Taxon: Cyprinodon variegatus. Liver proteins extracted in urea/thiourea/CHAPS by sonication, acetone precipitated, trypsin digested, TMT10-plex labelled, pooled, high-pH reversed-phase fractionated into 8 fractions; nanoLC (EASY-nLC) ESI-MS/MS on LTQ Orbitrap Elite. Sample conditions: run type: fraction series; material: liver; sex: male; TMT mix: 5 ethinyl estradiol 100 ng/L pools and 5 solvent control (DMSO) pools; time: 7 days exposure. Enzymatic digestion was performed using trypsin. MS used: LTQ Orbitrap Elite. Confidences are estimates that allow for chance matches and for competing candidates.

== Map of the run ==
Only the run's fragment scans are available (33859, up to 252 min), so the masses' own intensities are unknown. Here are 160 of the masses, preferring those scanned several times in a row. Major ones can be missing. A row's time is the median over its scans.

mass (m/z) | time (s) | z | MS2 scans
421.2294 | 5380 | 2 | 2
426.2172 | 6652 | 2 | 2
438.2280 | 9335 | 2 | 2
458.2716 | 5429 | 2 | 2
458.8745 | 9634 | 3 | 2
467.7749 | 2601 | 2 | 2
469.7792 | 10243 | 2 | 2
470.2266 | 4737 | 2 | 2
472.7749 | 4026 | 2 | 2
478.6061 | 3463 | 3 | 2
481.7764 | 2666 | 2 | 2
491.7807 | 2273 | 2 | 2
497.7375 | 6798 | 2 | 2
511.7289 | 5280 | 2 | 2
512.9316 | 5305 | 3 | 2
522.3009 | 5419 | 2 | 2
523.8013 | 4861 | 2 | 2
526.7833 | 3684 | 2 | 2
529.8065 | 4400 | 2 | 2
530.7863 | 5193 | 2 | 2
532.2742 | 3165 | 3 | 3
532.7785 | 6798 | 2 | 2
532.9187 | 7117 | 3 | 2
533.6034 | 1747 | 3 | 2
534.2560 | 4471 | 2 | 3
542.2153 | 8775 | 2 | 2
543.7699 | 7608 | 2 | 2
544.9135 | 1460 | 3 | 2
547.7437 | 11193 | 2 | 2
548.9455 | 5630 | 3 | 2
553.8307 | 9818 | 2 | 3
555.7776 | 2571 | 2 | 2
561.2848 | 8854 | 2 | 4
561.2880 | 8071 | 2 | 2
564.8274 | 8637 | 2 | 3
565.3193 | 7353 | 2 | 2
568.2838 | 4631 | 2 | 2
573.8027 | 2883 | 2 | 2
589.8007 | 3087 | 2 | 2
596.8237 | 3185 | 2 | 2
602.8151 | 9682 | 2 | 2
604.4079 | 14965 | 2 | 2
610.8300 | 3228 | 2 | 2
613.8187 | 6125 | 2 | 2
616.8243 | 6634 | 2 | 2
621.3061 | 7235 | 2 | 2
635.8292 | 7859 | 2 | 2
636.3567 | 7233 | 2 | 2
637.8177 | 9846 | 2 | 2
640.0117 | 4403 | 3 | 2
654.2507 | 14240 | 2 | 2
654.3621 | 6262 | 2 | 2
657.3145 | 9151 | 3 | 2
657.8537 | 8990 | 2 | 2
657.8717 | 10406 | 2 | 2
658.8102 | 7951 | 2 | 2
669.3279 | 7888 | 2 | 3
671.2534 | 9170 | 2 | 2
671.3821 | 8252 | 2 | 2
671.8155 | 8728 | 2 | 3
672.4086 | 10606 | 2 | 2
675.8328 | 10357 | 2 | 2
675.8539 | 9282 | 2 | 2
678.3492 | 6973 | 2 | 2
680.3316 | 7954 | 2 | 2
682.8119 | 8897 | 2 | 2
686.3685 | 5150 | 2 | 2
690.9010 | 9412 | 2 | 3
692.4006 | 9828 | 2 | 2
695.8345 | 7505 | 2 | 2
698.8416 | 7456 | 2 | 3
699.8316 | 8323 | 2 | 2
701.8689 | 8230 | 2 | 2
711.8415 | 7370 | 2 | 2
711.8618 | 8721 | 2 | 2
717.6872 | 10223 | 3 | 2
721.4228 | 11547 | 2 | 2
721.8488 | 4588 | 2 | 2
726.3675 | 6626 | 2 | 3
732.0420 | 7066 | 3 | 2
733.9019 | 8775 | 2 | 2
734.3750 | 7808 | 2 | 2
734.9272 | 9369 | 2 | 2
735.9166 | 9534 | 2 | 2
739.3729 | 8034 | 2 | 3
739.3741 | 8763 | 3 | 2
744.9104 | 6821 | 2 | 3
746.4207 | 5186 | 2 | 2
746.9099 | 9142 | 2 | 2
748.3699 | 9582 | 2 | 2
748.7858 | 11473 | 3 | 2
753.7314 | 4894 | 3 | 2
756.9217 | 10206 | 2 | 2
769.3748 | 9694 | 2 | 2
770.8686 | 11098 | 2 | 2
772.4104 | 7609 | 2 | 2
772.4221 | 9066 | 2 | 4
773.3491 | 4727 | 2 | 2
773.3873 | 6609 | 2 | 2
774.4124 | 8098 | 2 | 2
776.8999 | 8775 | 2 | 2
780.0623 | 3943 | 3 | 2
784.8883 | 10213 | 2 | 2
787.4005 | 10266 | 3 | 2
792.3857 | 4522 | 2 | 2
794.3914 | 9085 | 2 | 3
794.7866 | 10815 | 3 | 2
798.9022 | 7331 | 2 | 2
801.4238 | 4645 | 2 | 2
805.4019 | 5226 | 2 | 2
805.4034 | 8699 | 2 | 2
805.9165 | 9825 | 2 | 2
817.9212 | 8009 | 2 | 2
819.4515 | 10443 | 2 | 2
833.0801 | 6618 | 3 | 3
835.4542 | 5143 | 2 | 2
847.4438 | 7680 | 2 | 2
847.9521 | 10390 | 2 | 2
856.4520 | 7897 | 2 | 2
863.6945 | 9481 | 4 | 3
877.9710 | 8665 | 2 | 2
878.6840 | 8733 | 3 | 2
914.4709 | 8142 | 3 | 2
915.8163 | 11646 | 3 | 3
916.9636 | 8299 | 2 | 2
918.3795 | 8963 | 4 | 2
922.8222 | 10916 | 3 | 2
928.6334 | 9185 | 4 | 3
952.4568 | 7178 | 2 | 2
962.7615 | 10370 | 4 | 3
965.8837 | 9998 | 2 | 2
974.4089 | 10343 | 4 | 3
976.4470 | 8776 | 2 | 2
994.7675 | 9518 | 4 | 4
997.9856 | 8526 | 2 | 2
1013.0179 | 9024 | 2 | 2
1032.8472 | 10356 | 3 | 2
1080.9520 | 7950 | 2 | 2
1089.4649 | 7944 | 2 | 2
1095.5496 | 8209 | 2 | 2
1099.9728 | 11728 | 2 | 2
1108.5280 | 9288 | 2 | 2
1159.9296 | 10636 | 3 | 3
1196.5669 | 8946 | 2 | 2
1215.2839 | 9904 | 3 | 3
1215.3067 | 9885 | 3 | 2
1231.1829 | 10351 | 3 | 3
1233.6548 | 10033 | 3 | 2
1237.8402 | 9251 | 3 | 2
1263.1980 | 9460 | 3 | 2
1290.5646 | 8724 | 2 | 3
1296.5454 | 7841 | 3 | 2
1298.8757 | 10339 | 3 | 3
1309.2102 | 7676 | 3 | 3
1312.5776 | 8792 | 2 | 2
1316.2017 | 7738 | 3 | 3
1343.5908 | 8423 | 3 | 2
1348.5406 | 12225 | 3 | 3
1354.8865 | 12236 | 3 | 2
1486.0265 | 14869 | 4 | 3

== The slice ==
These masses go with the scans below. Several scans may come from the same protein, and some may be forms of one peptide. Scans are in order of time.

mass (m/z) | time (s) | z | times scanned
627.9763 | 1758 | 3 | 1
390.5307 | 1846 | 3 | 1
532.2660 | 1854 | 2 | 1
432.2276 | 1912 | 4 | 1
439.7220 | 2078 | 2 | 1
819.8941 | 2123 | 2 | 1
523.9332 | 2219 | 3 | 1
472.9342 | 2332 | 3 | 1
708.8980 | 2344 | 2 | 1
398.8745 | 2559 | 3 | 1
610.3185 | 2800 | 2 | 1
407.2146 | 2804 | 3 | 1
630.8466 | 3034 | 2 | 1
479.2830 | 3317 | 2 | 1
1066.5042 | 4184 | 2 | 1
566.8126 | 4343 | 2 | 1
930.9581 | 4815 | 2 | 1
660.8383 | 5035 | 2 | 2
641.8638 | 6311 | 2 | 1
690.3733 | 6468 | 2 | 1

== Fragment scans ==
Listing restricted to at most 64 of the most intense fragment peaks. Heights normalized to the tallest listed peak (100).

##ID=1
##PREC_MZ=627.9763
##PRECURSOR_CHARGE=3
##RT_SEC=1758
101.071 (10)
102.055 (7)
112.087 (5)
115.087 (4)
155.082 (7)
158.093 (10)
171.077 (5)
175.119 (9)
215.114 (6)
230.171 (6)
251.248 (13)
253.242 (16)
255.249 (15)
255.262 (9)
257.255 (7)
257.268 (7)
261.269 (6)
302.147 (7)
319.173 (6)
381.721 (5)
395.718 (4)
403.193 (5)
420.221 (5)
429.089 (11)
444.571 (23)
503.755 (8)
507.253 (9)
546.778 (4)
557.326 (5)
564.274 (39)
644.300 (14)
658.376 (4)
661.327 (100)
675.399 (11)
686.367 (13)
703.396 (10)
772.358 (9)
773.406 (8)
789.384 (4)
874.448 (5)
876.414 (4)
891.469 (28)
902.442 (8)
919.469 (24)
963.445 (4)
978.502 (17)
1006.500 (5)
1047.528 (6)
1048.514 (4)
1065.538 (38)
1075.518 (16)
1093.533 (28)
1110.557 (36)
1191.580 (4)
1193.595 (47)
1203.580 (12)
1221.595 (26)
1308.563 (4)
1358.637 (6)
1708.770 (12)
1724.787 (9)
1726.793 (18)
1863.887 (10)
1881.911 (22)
Top hit: [+229.1629]-SRTESESSQPGSTSGR
Confidence: 99%
Protein: Eukaryotic translation initiation factor 4B (A0A3Q2DGU1)
Labelled peaks: 175.12 y1+; 319.17 y3+; 420.22 y4+; 507.25 y5+; 564.27 y6+; 661.33 y7+; 789.38 y8+; 876.41 y9+; 963.45 y10+; 1308.56 y13+; 703.40 b4+; 395.72 b5++; 919.47 b6+; 1006.50 b7+; 503.76 b7++; 1093.53 b8+; 1221.60 b9+; 158.09 y1-NH3+; 215.11 y2-NH3+; 302.15 y3-NH3+; 403.19 y4-NH3+; 644.30 y7-NH3+; 772.36 y8-NH3+; 557.33 b3-NH3+; 686.37 b4-NH3+; 773.41 b5-NH3+; 902.44 b6-NH3+; 1075.52 b8-H2O+; 1203.58 b9-H2O+; 1358.64 b11-NH3+; 675.40 a4+; 891.47 a6+; 978.50 a7+; 1065.54 a8+; 1193.60 a9+; 1881.91 p+; 155.08 internal PG; 101.07 immonium Q; 102.06 immonium E; 112.09 immonium R-NH3; 230.17 tag ion

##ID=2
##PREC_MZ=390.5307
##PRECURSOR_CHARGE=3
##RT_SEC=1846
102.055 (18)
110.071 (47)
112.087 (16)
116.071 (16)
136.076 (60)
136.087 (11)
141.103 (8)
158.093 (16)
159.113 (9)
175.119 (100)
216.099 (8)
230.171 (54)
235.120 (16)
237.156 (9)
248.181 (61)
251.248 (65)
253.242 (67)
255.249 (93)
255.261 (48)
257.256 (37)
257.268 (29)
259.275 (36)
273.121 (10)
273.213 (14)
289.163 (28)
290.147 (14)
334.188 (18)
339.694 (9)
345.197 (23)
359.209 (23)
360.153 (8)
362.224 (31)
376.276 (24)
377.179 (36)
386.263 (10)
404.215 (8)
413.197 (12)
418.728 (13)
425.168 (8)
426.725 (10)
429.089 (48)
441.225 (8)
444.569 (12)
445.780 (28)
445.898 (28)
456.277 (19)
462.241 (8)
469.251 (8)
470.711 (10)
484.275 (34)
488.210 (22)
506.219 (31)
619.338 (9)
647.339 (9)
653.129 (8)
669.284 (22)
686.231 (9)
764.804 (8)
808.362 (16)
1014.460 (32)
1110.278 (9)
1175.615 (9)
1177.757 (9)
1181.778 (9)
Top hit: [+229.1629]-DRYESDR
Confidence: 99%
Protein: Eukaryotic translation initiation factor 4B (A0A3Q2DGU1)
Labelled peaks: 175.12 y1+; 290.15 y2+; 377.18 y3+; 506.22 y4+; 669.28 y5+; 413.20 y6++; 345.20 b1+; 158.09 y1-NH3+; 273.12 y2-NH3+; 360.15 y3-NH3+; 488.21 y4-H2O+; 808.36 y6-NH3+; 484.28 b2-NH3+; 647.34 b3-NH3+; 102.06 immonium E; 112.09 immonium R-NH3; 136.08 immonium Y; 230.17 tag ion

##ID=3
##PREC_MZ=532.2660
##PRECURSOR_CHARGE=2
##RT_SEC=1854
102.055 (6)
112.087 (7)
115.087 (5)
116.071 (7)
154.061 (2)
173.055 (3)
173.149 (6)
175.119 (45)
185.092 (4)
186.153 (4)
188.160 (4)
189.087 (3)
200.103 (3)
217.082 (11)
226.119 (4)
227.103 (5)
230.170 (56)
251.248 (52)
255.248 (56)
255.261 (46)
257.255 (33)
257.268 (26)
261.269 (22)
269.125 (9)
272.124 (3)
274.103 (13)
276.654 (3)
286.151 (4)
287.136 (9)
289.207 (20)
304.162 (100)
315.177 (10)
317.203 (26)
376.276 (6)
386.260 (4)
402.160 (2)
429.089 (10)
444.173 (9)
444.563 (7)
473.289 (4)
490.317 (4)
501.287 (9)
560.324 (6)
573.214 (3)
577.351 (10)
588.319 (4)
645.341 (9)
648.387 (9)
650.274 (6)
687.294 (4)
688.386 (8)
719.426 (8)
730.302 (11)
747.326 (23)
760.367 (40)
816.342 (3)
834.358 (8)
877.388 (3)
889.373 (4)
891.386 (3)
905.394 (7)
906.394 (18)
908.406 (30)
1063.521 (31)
Top hit: [+229.1629]-SPSSGDER
Confidence: 99%
Protein: Eukaryotic translation initiation factor 4B (A0A3Q2DGU1)
Labelled peaks: 175.12 y1+; 304.16 y2+; 650.27 y6+; 747.33 y7+; 317.20 b1+; 501.29 b3+; 588.32 b4+; 645.34 b5+; 760.37 b6+; 286.15 y2-H2O+; 287.14 y2-NH3+; 402.16 y3-NH3+; 730.30 y7-NH3+; 289.21 a1+; 386.26 a2+; 473.29 a3+; 560.32 a4+; 1063.52 p+; 272.12 internal PSS; 444.17 internal PSSGD; 573.21 internal PSSGDE; 102.06 immonium E; 112.09 immonium R-NH3; 230.17 tag ion

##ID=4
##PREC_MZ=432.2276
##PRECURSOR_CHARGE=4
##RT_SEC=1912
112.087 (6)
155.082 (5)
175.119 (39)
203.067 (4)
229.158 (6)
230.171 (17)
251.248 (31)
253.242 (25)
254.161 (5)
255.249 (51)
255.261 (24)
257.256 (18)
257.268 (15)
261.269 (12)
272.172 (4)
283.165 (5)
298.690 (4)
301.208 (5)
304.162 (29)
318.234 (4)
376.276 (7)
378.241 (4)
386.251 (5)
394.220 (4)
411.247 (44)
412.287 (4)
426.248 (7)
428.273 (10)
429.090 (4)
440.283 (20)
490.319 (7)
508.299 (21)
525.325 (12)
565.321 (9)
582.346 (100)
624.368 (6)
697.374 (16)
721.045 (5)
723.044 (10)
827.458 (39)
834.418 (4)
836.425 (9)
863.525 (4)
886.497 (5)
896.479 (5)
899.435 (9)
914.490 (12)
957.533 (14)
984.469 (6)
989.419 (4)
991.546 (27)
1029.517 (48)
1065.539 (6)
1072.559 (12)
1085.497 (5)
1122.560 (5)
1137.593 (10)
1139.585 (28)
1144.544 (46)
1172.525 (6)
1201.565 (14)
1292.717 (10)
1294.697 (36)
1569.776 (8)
Top hit: [+229.1629]-ARPSADSDDGPPRR
Confidence: 99%
Protein: Eukaryotic translation initiation factor 4B (A0A3Q2DGU1)
Labelled peaks: 175.12 y1+; 428.27 y3+; 525.33 y4+; 582.35 y5+; 697.37 y6+; 899.44 y8+; 1085.50 y10+; 1172.53 y11+; 301.21 b1+; 229.16 b2++; 827.46 b6+; 914.49 b7+; 1029.52 b8+; 1144.54 b9+; 1201.57 b10+; 411.25 y3-NH3+; 508.30 y4-NH3+; 565.32 y5-NH3+; 283.17 y5-NH3++; 440.28 b2-NH3+; 624.37 b4-NH3+; 896.48 b7-H2O+; 886.50 a7+; 155.08 internal GP; 203.07 internal DS; 254.16 internal RP; 112.09 immonium R-NH3; 230.17 tag ion

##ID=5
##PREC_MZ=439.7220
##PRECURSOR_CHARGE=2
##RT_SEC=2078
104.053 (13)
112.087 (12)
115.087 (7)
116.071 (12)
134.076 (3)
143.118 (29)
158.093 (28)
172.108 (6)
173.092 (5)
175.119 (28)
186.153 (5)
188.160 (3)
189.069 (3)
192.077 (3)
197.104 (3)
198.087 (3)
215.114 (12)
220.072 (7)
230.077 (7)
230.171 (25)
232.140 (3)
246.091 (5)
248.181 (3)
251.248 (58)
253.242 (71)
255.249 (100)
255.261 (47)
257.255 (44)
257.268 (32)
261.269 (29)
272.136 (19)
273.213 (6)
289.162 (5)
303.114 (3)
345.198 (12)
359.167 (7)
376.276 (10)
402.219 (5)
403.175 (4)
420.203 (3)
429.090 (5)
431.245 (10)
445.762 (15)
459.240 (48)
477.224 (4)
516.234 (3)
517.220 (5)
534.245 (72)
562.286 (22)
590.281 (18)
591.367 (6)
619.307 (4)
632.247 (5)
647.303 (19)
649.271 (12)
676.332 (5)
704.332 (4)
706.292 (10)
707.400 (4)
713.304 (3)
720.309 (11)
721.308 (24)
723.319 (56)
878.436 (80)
Top hit: [+229.1629]-DGGMGGR
Confidence: 99%
Protein: Eukaryotic translation initiation factor 4B (A0A3Q2DGU1)
Labelled peaks: 175.12 y1+; 232.14 y2+; 289.16 y3+; 420.20 y4+; 477.22 y5+; 534.25 y6+; 345.20 b1+; 402.22 b2+; 459.24 b3+; 590.28 b4+; 647.30 b5+; 158.09 y1-NH3+; 215.11 y2-NH3+; 272.14 y3-NH3+; 403.18 y4-NH3+; 517.22 y6-NH3+; 431.25 a3+; 562.29 a4+; 619.31 a5+; 878.44 p+; 246.09 internal GGM; 303.11 internal GGMG; 104.05 immonium M; 112.09 immonium R-NH3; 230.17 tag ion

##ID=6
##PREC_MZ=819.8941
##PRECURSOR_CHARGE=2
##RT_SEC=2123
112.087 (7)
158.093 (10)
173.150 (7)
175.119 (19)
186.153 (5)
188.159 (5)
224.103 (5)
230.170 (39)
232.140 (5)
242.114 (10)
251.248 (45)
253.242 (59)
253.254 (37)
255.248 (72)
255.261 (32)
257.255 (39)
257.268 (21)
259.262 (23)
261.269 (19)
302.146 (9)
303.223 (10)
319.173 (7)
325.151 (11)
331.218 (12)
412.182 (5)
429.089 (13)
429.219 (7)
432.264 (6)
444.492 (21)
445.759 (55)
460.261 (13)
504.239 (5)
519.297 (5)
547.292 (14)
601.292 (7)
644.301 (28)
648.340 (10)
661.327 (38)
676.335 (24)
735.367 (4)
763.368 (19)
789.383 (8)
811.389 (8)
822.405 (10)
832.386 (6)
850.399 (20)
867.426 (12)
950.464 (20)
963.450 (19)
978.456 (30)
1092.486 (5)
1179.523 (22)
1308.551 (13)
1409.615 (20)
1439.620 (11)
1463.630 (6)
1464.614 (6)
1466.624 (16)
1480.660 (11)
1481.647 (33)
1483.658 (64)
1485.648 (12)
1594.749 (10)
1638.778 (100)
Against scan 1, the neutral mass is about 243.13 Da lighter. Shared peaks include scan 1's y1+, y3+, y7+, y8+ and y10+. Moved by the same mass: that scan's b4+ to 460.26 (b2+ here), b6+ to 676.34 (b4+ here), b7+ to 763.37 (b5+ here), b8+ to 850.40 (b6+ here), b9+ to 978.46 (b7+ here).
Top hit: [+229.1629]-TESESSQPGSTSGR
Confidence: 99%
Protein: Eukaryotic translation initiation factor 4B (A0A3Q2DGU1)
Labelled peaks: 175.12 y1+; 232.14 y2+; 319.17 y3+; 661.33 y7+; 789.38 y8+; 963.45 y10+; 1092.49 y11+; 1179.52 y12+; 331.22 b1+; 460.26 b2+; 547.29 b3+; 676.34 b4+; 763.37 b5+; 850.40 b6+; 978.46 b7+; 158.09 y1-NH3+; 302.15 y3-NH3+; 644.30 y7-NH3+; 832.39 b6-H2O+; 303.22 a1+; 432.26 a2+; 519.30 a3+; 648.34 a4+; 735.37 a5+; 822.41 a6+; 950.46 a7+; 1638.78 p+; 224.10 internal PGS-H2O; 242.11 internal PGS; 112.09 immonium R-NH3; 230.17 tag ion

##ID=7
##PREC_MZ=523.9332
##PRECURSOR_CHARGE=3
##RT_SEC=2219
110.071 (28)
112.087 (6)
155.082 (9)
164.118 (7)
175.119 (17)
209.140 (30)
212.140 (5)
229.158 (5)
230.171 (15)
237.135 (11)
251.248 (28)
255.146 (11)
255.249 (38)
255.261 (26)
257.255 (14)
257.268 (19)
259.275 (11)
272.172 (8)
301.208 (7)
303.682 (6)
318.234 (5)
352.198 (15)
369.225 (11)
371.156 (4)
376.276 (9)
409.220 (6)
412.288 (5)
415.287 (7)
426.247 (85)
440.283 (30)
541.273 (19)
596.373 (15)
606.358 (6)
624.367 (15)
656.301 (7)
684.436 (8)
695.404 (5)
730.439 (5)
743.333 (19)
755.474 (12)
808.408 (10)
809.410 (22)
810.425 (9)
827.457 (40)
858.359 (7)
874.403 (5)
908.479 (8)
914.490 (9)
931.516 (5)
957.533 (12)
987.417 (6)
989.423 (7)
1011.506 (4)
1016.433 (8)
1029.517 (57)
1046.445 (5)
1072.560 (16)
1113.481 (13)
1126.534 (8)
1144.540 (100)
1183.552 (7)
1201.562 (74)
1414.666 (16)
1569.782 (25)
Compared with scan 4, this peptide measures about 156.10 Da lighter. Shared peaks include that scan's b1+, b2++, b6+, b7+, b8+, b9+, b10+ and y1+. Moved by the same mass: that scan's y3+ to 272.17 (y2+ here), y4+ to 369.23 (y3+ here), y5+ to 426.25 (y4+ here), y6+ to 541.27 (y5+ here), y8+ to 743.33 (y7+ here).
Top hit: [+229.1629]-ARPSADSDDGPPR
Confidence: 99%
Protein: Eukaryotic translation initiation factor 4B (A0A3Q2DGU1)
Labelled peaks: 175.12 y1+; 272.17 y2+; 369.23 y3+; 426.25 y4+; 541.27 y5+; 656.30 y6+; 743.33 y7+; 858.36 y8+; 1016.43 y10+; 1113.48 y11+; 301.21 b1+; 229.16 b2++; 827.46 b6+; 914.49 b7+; 1029.52 b8+; 1144.54 b9+; 1201.56 b10+; 255.15 y2-NH3+; 352.20 y3-NH3+; 409.22 y4-NH3+; 440.28 b2-NH3+; 624.37 b4-NH3+; 695.40 b5-NH3+; 810.43 b6-NH3+; 1011.51 b8-H2O+; 1126.53 b9-H2O+; 1183.55 b10-H2O+; 1569.78 p+; 155.08 internal GP; 371.16 internal PSAD; 112.09 immonium R-NH3; 230.17 tag ion

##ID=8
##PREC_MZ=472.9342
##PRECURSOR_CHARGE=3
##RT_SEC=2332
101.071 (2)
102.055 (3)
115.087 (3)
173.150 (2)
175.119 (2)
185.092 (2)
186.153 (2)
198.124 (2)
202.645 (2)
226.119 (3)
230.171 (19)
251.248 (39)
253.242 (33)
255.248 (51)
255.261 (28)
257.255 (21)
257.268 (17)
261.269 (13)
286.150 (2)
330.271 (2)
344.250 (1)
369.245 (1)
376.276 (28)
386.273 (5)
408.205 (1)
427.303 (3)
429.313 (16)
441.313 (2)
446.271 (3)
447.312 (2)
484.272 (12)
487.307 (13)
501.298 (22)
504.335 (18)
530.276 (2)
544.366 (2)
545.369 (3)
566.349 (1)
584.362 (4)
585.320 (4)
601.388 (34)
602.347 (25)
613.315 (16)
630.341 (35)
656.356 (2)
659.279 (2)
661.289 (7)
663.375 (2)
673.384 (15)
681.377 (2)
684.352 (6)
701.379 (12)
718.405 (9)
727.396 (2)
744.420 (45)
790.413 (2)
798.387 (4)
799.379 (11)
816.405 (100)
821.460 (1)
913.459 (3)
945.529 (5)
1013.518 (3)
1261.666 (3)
Top hit: [+229.1629]-RDEADPQK[+229.1629]
Confidence: 99%
Protein: alcohol dehydrogenase (NADP(+)) (A0A3Q2DG47)
Labelled peaks: 376.28 y1+; 504.34 y2+; 601.39 y3+; 386.27 b1+; 501.30 b2+; 630.34 b3+; 701.38 b4+; 816.41 b5+; 913.46 b6+; 487.31 y2-NH3+; 584.36 y3-NH3+; 1013.52 y7-H2O+; 484.27 b2-NH3+; 613.32 b3-NH3+; 684.35 b4-NH3+; 798.39 b5-H2O+; 799.38 b5-NH3+; 602.35 a3+; 673.38 a4+; 198.12 internal PQ-CO; 226.12 internal PQ; 101.07 immonium Q; 102.06 immonium E; 230.17 tag ion

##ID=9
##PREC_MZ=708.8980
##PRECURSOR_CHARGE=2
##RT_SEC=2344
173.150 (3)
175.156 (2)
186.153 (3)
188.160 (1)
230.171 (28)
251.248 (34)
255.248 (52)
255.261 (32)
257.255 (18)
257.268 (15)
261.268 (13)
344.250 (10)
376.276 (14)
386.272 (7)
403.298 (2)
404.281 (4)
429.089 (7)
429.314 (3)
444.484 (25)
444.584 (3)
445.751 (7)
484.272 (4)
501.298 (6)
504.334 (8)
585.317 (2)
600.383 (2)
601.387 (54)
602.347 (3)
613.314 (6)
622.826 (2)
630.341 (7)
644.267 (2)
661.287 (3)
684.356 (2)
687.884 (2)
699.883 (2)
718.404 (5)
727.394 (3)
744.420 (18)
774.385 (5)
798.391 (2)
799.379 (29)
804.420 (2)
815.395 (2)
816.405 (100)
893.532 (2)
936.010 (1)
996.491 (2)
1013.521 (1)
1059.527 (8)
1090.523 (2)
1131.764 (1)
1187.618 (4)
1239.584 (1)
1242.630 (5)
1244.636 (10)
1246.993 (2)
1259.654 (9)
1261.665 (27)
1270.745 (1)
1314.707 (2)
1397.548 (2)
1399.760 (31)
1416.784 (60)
The same neutral mass as scan 8, at another charge and at about the same time. Recurring here: that scan's b1+, b2+, b3+, b5+, y1+, y2+ and y3+.
Top hit: [+229.1629]-RDEADPQK[+229.1629]
Confidence: 99%
Protein: alcohol dehydrogenase (NADP(+)) (A0A3Q2DG47)
Labelled peaks: 376.28 y1+; 504.33 y2+; 601.39 y3+; 386.27 b1+; 501.30 b2+; 630.34 b3+; 816.41 b5+; 484.27 b2-NH3+; 613.31 b3-NH3+; 684.36 b4-NH3+; 798.39 b5-H2O+; 799.38 b5-NH3+; 602.35 a3+; 1416.78 p+; 230.17 tag ion

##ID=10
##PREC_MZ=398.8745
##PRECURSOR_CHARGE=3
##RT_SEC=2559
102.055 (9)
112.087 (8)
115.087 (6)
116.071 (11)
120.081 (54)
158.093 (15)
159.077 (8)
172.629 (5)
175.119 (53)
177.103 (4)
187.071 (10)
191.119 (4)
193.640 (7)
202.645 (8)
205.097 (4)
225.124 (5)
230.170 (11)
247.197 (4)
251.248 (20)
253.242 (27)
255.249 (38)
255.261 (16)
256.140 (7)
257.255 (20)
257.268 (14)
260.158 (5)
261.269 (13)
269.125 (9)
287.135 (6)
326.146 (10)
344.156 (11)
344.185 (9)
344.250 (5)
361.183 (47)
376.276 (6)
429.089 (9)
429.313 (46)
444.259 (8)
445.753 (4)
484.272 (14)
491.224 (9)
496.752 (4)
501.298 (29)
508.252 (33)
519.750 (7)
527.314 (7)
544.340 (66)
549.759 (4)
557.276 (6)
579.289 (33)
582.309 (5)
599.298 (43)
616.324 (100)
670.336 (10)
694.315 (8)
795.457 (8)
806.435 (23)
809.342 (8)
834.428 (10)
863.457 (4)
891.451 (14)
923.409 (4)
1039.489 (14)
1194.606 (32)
Top hit: [+229.1629]-RDDAFGER
Confidence: 99%
Protein: Eukaryotic translation initiation factor 4B (A0A3Q2DGU1)
Labelled peaks: 175.12 y1+; 361.18 y3+; 508.25 y4+; 579.29 y5+; 694.32 y6+; 809.34 y7+; 193.64 b1++; 501.30 b2+; 616.32 b3+; 344.19 b4++; 834.43 b5+; 891.45 b6+; 158.09 y1-NH3+; 287.14 y2-NH3+; 344.16 y3-NH3+; 491.22 y4-NH3+; 484.27 b2-NH3+; 599.30 b3-NH3+; 670.34 b4-NH3+; 806.44 a5+; 863.46 a6+; 1194.61 p+; 159.08 internal DA-CO; 177.10 internal FG-CO; 187.07 internal DA; 205.10 internal FG; 102.06 immonium E; 112.09 immonium R-NH3; 120.08 immonium F; 230.17 tag ion

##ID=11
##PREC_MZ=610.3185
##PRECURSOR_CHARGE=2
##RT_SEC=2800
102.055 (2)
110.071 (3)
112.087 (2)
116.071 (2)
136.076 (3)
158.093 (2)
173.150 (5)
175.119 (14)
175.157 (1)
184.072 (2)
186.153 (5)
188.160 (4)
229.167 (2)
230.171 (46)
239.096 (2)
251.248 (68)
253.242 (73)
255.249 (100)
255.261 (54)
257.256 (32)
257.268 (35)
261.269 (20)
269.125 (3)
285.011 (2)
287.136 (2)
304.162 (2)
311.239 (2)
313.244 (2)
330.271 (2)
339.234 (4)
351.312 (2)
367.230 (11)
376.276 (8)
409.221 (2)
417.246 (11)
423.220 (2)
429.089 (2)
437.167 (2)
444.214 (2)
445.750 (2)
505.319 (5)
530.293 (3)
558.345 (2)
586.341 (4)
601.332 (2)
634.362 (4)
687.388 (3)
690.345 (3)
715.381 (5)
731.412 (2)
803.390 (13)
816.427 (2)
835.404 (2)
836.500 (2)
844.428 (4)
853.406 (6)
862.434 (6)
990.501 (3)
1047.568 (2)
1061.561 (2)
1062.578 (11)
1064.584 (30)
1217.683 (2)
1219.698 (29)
Top hit: [+229.1629]-HYASDLER
Confidence: 90%
Protein: Hypoxanthine phosphoribosyltransferase (A0A3Q2G286)
Labelled peaks: 175.12 y1+; 304.16 y2+; 417.25 y3+; 690.35 y6+; 853.41 y7+; 367.23 b1+; 530.29 b2+; 601.33 b3+; 803.39 b5+; 158.09 y1-NH3+; 287.14 y2-NH3+; 835.40 y7-H2O+; 339.23 a1+; 102.06 immonium E; 110.07 immonium H; 112.09 immonium R-NH3; 136.08 immonium Y; 230.17 tag ion

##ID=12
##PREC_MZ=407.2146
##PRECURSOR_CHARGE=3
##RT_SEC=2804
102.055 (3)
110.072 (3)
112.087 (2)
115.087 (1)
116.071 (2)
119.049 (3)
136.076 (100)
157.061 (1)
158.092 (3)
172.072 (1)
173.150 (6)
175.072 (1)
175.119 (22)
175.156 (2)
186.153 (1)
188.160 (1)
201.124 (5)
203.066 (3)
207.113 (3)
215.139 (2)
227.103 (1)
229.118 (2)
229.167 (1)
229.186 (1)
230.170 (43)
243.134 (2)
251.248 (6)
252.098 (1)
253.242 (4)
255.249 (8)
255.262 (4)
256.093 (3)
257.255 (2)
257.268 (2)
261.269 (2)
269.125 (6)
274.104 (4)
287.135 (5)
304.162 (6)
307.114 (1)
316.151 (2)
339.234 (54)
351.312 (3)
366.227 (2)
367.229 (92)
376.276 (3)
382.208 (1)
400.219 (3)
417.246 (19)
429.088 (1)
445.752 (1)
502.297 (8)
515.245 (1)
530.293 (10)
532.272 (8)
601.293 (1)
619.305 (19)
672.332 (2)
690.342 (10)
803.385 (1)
The same neutral mass as scan 11, in a different charge state and at about the same time. Recurring here: scan 11's b1+, b2+, b5+, y1+, y2+, y3+ and y6+.
Top hit: [+229.1629]-HYASDLER
Confidence: 99%
Protein: Hypoxanthine phosphoribosyltransferase (A0A3Q2G286)
Labelled peaks: 175.12 y1+; 304.16 y2+; 417.25 y3+; 532.27 y4+; 619.31 y5+; 690.34 y6+; 367.23 b1+; 530.29 b2+; 803.39 b5+; 158.09 y1-NH3+; 287.14 y2-NH3+; 400.22 y3-NH3+; 515.25 y4-NH3+; 601.29 y5-H2O+; 672.33 y6-H2O+; 339.23 a1+; 502.30 a2+; 175.07 internal SD-CO; 201.12 internal DL-CO; 203.07 internal SD; 215.14 internal LE-CO; 229.12 internal DL; 243.13 internal LE; 256.09 internal ASD-H2O; 274.10 internal ASD; 316.15 internal SDL; 102.06 immonium E; 110.07 immonium H; 112.09 immonium R-NH3; 136.08 immonium Y; 230.17 tag ion

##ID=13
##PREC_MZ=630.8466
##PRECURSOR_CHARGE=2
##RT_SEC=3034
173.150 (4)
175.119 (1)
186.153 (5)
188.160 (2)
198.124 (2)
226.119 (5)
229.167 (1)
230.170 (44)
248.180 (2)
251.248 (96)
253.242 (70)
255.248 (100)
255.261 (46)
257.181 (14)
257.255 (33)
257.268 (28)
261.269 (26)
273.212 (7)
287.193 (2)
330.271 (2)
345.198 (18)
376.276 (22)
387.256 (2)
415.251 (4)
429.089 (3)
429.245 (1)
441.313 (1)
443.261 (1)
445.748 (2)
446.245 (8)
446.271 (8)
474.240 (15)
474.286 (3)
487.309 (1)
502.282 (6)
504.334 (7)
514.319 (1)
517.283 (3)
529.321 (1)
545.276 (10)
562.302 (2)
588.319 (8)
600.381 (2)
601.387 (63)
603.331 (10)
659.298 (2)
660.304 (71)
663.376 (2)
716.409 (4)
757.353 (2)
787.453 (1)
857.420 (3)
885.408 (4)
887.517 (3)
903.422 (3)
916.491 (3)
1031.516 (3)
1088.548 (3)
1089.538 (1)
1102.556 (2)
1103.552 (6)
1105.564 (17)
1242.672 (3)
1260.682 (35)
Relative to scan 8, this peptide measures about 156.10 Da lighter. Recurring here: scan 8's y1+, y2+ and y3+. Moved by the same mass: that scan's b2+ to 345.20 (b1+ here), b3+ to 474.24 (b2+ here), b4+ to 545.28 (b3+ here), b5+ to 660.30 (b4+ here), b6+ to 757.35 (b5+ here).
Top hit: [+229.1629]-DEADPQK[+229.1629]
Confidence: 99%
Protein: alcohol dehydrogenase (NADP(+)) (A0A3Q2DG47)
Labelled peaks: 376.28 y1+; 504.33 y2+; 601.39 y3+; 716.41 y4+; 787.45 y5+; 916.49 y6+; 345.20 b1+; 474.24 b2+; 545.28 b3+; 660.30 b4+; 757.35 b5+; 885.41 b6+; 487.31 y2-NH3+; 446.25 a2+; 517.28 a3+; 857.42 a6+; 1260.68 p+; 230.17 tag ion

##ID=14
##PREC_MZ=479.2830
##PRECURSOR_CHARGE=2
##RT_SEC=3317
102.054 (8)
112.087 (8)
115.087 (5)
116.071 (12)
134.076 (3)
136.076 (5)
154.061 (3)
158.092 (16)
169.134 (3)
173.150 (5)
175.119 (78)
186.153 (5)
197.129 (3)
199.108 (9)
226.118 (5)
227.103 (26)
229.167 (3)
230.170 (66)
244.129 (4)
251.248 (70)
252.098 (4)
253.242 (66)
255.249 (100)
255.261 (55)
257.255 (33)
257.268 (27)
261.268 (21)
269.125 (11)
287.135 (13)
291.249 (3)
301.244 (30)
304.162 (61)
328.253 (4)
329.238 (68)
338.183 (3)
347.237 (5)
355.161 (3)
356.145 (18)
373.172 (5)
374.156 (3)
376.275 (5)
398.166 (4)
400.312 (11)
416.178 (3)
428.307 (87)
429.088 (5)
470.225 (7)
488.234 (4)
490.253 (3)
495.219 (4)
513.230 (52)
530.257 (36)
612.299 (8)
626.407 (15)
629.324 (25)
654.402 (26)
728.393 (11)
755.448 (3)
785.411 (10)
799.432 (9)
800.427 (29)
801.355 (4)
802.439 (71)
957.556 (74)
Top hit: [+229.1629]-VVNPTQA
Confidence: 65%
Protein: Alpha-1-antiproteinase (SERPINA1, P34955, Bos taurus), a common contaminant, if the peptide is right
Labelled peaks: 530.26 y5+; 629.32 y6+; 329.24 b1+; 428.31 b2+; 513.23 y5-NH3+; 612.30 y6-NH3+; 301.24 a1+; 400.31 a2+; 957.56 p+; 230.17 tag ion

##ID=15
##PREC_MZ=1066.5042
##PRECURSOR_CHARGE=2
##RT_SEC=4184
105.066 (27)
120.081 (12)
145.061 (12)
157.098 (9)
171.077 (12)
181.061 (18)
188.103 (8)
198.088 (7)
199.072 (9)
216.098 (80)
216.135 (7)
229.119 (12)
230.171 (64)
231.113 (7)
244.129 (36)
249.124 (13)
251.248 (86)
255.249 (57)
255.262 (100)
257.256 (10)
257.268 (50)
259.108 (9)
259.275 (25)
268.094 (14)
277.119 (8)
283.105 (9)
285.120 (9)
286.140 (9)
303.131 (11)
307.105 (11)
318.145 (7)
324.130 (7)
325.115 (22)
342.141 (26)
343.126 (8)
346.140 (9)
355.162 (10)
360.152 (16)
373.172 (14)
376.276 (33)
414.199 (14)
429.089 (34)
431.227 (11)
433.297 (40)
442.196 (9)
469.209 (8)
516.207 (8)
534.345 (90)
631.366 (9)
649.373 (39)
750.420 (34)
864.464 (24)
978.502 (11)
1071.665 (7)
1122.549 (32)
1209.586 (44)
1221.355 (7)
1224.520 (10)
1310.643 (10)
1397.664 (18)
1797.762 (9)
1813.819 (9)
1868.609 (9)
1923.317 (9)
Top hit: SQSGVEFSTSGSNNTDTGK[+229.1629]
Confidence: 99%
Protein: Non-selective voltage-gated ion channel VDAC3 (A0A3Q2EEF7)
Labelled peaks: 376.28 y1+; 433.30 y2+; 534.35 y3+; 649.37 y4+; 750.42 y5+; 864.46 y6+; 978.50 y7+; 1209.59 y10+; 1310.64 y11+; 1397.66 y12+; 216.10 b2+; 303.13 b3+; 360.15 b4+; 631.37 y4-H2O+; 198.09 b2-H2O+; 199.07 b2-NH3+; 285.12 b3-H2O+; 342.14 b4-H2O+; 343.13 b4-NH3+; 442.20 b5-NH3+; 188.10 a2+; 145.06 internal SG; 157.10 internal GV; 229.12 internal VE; 244.13 internal SGV; 249.12 internal EF-CO; 259.11 internal EF-H2O; 277.12 internal EF; 286.14 internal GVE; 373.17 internal SGVE; 120.08 immonium F; 230.17 tag ion

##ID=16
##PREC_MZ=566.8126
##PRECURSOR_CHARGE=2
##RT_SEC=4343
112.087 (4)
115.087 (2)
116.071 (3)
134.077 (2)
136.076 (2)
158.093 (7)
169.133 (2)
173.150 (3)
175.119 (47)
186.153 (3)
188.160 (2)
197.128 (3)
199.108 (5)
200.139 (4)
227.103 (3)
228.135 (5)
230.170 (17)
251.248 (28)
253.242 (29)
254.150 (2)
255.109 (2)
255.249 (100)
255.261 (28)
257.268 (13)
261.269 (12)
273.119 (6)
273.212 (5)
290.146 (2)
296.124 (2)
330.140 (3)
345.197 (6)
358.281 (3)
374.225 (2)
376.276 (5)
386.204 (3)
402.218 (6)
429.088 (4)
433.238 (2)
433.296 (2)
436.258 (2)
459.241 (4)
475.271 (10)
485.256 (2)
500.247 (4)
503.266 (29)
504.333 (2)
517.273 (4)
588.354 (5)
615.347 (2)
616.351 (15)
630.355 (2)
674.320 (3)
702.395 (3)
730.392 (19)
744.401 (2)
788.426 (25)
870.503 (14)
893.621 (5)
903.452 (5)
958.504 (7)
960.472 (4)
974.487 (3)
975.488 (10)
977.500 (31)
Top hit: [+229.1629]-DGTINLDR
Confidence: 99%
Protein: Fatty acid synthase (A0A3Q2DDZ3)
Labelled peaks: 175.12 y1+; 290.15 y2+; 517.27 y4+; 630.36 y5+; 788.43 y7+; 345.20 b1+; 402.22 b2+; 503.27 b3+; 616.35 b4+; 730.39 b5+; 958.50 b7+; 158.09 y1-NH3+; 273.12 y2-NH3+; 386.20 y3-NH3+; 500.25 y4-NH3+; 485.26 b3-H2O+; 374.23 a2+; 475.27 a3+; 588.35 a4+; 702.40 a5+; 112.09 immonium R-NH3; 230.17 tag ion

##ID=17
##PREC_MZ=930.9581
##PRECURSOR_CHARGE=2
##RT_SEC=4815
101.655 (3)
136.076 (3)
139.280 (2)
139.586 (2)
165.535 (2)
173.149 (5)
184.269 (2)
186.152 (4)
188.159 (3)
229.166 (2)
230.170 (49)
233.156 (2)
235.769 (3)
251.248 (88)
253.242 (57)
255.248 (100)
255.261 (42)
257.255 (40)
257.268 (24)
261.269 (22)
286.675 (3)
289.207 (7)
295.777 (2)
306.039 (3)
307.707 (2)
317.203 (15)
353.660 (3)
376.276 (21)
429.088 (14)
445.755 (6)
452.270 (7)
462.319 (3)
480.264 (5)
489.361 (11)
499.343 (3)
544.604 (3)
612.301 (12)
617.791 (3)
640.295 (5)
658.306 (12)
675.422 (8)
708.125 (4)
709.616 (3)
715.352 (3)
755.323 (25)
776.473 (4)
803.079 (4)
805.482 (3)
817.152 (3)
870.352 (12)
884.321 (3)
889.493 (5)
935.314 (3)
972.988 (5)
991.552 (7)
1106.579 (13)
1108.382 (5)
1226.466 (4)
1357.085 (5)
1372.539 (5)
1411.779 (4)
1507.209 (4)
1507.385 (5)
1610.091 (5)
Top hit: [+229.1629]-SYC[+57.0215]N[+0.9840]DQSTGEIK[+229.1629]
Confidence: 99%
Protein: Hypoxanthine phosphoribosyltransferase (A0A3Q2G286)
Labelled peaks: 376.28 y1+; 489.36 y2+; 675.42 y4+; 776.47 y5+; 991.55 y7+; 1106.58 y8+; 317.20 b1+; 480.26 b2+; 640.30 b3+; 755.32 b4+; 870.35 b5+; 1372.54 b10+; 1226.47 b9-NH3+; 289.21 a1+; 452.27 a2+; 612.30 a3+; 136.08 immonium Y; 230.17 tag ion

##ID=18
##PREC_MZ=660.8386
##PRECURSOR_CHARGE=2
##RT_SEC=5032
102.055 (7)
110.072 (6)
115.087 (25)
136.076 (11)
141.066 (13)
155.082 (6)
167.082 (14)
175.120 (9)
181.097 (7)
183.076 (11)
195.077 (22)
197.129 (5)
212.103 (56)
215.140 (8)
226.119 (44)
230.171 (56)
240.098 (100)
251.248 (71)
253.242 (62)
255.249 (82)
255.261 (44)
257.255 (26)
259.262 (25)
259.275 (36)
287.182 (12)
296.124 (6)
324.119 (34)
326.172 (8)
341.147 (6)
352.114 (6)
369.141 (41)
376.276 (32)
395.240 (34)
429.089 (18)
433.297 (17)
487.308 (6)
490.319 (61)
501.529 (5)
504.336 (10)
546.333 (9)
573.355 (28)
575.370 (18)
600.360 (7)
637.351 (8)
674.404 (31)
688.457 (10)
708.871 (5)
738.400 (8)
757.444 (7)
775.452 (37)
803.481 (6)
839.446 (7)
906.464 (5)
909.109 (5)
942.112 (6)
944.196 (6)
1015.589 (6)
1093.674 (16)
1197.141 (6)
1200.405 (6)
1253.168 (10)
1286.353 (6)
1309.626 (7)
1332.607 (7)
Top hit: unknown

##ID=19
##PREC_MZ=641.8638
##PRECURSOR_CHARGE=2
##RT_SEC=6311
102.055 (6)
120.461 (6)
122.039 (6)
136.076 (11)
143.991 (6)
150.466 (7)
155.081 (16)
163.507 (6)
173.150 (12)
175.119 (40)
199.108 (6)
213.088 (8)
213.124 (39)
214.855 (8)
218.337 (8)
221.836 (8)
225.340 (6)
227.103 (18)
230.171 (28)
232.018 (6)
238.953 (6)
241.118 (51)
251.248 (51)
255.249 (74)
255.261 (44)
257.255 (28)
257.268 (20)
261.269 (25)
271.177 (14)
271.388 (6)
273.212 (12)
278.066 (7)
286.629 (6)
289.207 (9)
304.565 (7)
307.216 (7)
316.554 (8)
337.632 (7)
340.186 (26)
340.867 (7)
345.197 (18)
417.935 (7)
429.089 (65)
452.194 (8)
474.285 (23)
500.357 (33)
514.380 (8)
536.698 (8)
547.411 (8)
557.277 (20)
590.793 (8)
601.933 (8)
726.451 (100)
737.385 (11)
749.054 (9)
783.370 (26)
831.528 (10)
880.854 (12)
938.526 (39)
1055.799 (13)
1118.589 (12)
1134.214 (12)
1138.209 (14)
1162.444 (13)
Top hit: [+229.1629]-DPDPELLVR
Confidence: 30%
Protein: Glucosidase, alpha; neutral C (A0A3Q2FK16), if the peptide is right
Labelled peaks: 175.12 y1+; 500.36 y4+; 726.45 y6+; 938.53 y8+; 345.20 b1+; 557.28 b3+; 783.37 b5+; 340.19 internal PEL; 102.06 immonium E; 230.17 tag ion

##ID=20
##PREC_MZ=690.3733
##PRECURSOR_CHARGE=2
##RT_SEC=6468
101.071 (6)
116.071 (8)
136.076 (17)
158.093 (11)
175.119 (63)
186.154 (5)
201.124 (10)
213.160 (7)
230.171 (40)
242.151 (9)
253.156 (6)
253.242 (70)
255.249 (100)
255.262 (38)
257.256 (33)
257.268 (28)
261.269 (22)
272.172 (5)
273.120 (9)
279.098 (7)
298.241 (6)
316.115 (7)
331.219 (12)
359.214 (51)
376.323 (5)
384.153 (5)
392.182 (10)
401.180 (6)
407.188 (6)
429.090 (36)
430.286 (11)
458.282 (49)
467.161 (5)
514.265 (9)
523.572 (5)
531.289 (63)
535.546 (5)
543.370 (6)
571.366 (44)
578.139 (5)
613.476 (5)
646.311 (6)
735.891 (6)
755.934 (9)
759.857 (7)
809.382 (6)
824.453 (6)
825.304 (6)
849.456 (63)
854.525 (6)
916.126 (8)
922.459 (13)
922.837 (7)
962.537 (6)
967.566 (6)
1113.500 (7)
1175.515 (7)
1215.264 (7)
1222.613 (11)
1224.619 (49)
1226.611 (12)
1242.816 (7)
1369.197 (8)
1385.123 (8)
Top hit: [+229.1629]-EVLYDLQDR
Confidence: 99%
Protein: Serine hydroxymethyltransferase (A0A3Q2C8F6)
Labelled peaks: 175.12 y1+; 531.29 y4+; 646.31 y5+; 809.38 y6+; 922.46 y7+; 359.21 b1+; 458.28 b2+; 571.37 b3+; 849.46 b5+; 962.54 b6+; 158.09 y1-NH3+; 273.12 y2-NH3+; 401.18 y3-NH3+; 514.27 y4-NH3+; 331.22 a1+; 430.29 a2+; 543.37 a3+; 392.18 internal LYD; 101.07 immonium Q; 136.08 immonium Y; 230.17 tag ion

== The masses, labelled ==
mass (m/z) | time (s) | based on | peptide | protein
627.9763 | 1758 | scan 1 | [+229.1629]-SRTESESSQPGSTSGR | Eukaryotic translation initiation factor 4B (A0A3Q2DGU1)
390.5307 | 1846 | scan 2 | [+229.1629]-DRYESDR | Eukaryotic translation initiation factor 4B (A0A3Q2DGU1)
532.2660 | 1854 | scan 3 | [+229.1629]-SPSSGDER | Eukaryotic translation initiation factor 4B (A0A3Q2DGU1)
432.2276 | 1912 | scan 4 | [+229.1629]-ARPSADSDDGPPRR | Eukaryotic translation initiation factor 4B (A0A3Q2DGU1)
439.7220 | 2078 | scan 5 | [+229.1629]-DGGMGGR | Eukaryotic translation initiation factor 4B (A0A3Q2DGU1)
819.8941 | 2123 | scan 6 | [+229.1629]-TESESSQPGSTSGR | Eukaryotic translation initiation factor 4B (A0A3Q2DGU1)
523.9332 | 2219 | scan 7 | [+229.1629]-ARPSADSDDGPPR | Eukaryotic translation initiation factor 4B (A0A3Q2DGU1)
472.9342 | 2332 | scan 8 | [+229.1629]-RDEADPQK[+229.1629] | alcohol dehydrogenase (NADP(+)) (A0A3Q2DG47)
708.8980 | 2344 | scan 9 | [+229.1629]-RDEADPQK[+229.1629] | alcohol dehydrogenase (NADP(+)) (A0A3Q2DG47)
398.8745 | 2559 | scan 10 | [+229.1629]-RDDAFGER | Eukaryotic translation initiation factor 4B (A0A3Q2DGU1)
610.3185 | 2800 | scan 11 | [+229.1629]-HYASDLER | Hypoxanthine phosphoribosyltransferase (A0A3Q2G286)
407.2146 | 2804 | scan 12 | [+229.1629]-HYASDLER | Hypoxanthine phosphoribosyltransferase (A0A3Q2G286)
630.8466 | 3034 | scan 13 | [+229.1629]-DEADPQK[+229.1629] | alcohol dehydrogenase (NADP(+)) (A0A3Q2DG47)
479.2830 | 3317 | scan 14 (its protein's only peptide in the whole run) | [+229.1629]-VVNPTQA (uncertain) | SERPINA1 of Bos taurus, a contaminant, if the peptide is right (rests on one peptide)
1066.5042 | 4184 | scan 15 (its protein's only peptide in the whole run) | SQSGVEFSTSGSNNTDTGK[+229.1629] | Non-selective voltage-gated ion channel VDAC3 (A0A3Q2EEF7) (rests on one peptide)
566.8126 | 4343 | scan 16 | [+229.1629]-DGTINLDR | Fatty acid synthase (A0A3Q2DDZ3)
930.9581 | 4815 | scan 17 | [+229.1629]-SYC[+57.0215]N[+0.9840]DQSTGEIK[+229.1629] | Hypoxanthine phosphoribosyltransferase (A0A3Q2G286)
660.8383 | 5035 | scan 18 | no label | -
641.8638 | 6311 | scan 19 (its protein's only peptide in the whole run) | [+229.1629]-DPDPELLVR (only a guess) | Glucosidase, alpha; neutral C (A0A3Q2FK16), if the peptide is right (rests on one peptide)
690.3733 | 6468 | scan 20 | [+229.1629]-EVLYDLQDR | Serine hydroxymethyltransferase (A0A3Q2C8F6)

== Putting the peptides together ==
- Scans 1, 2, 3, 4, 5, 6, 7 and 10: 8 peptides of Eukaryotic translation initiation factor 4B (A0A3Q2DGU1). These scans cover residues 193-199, 219-239, 242-248, 439-454 and 542-549 of its 644 residues.
- Scans 8, 9 and 13: 2 peptides of alcohol dehydrogenase (NADP(+)) (A0A3Q2DG47). These scans cover residues 228-235 of its 321 residues.
- Scans 11, 12 and 17: 2 peptides of Hypoxanthine phosphoribosyltransferase (A0A3Q2G286). These scans cover residues 27-34 and 104-115 of its 218 residues.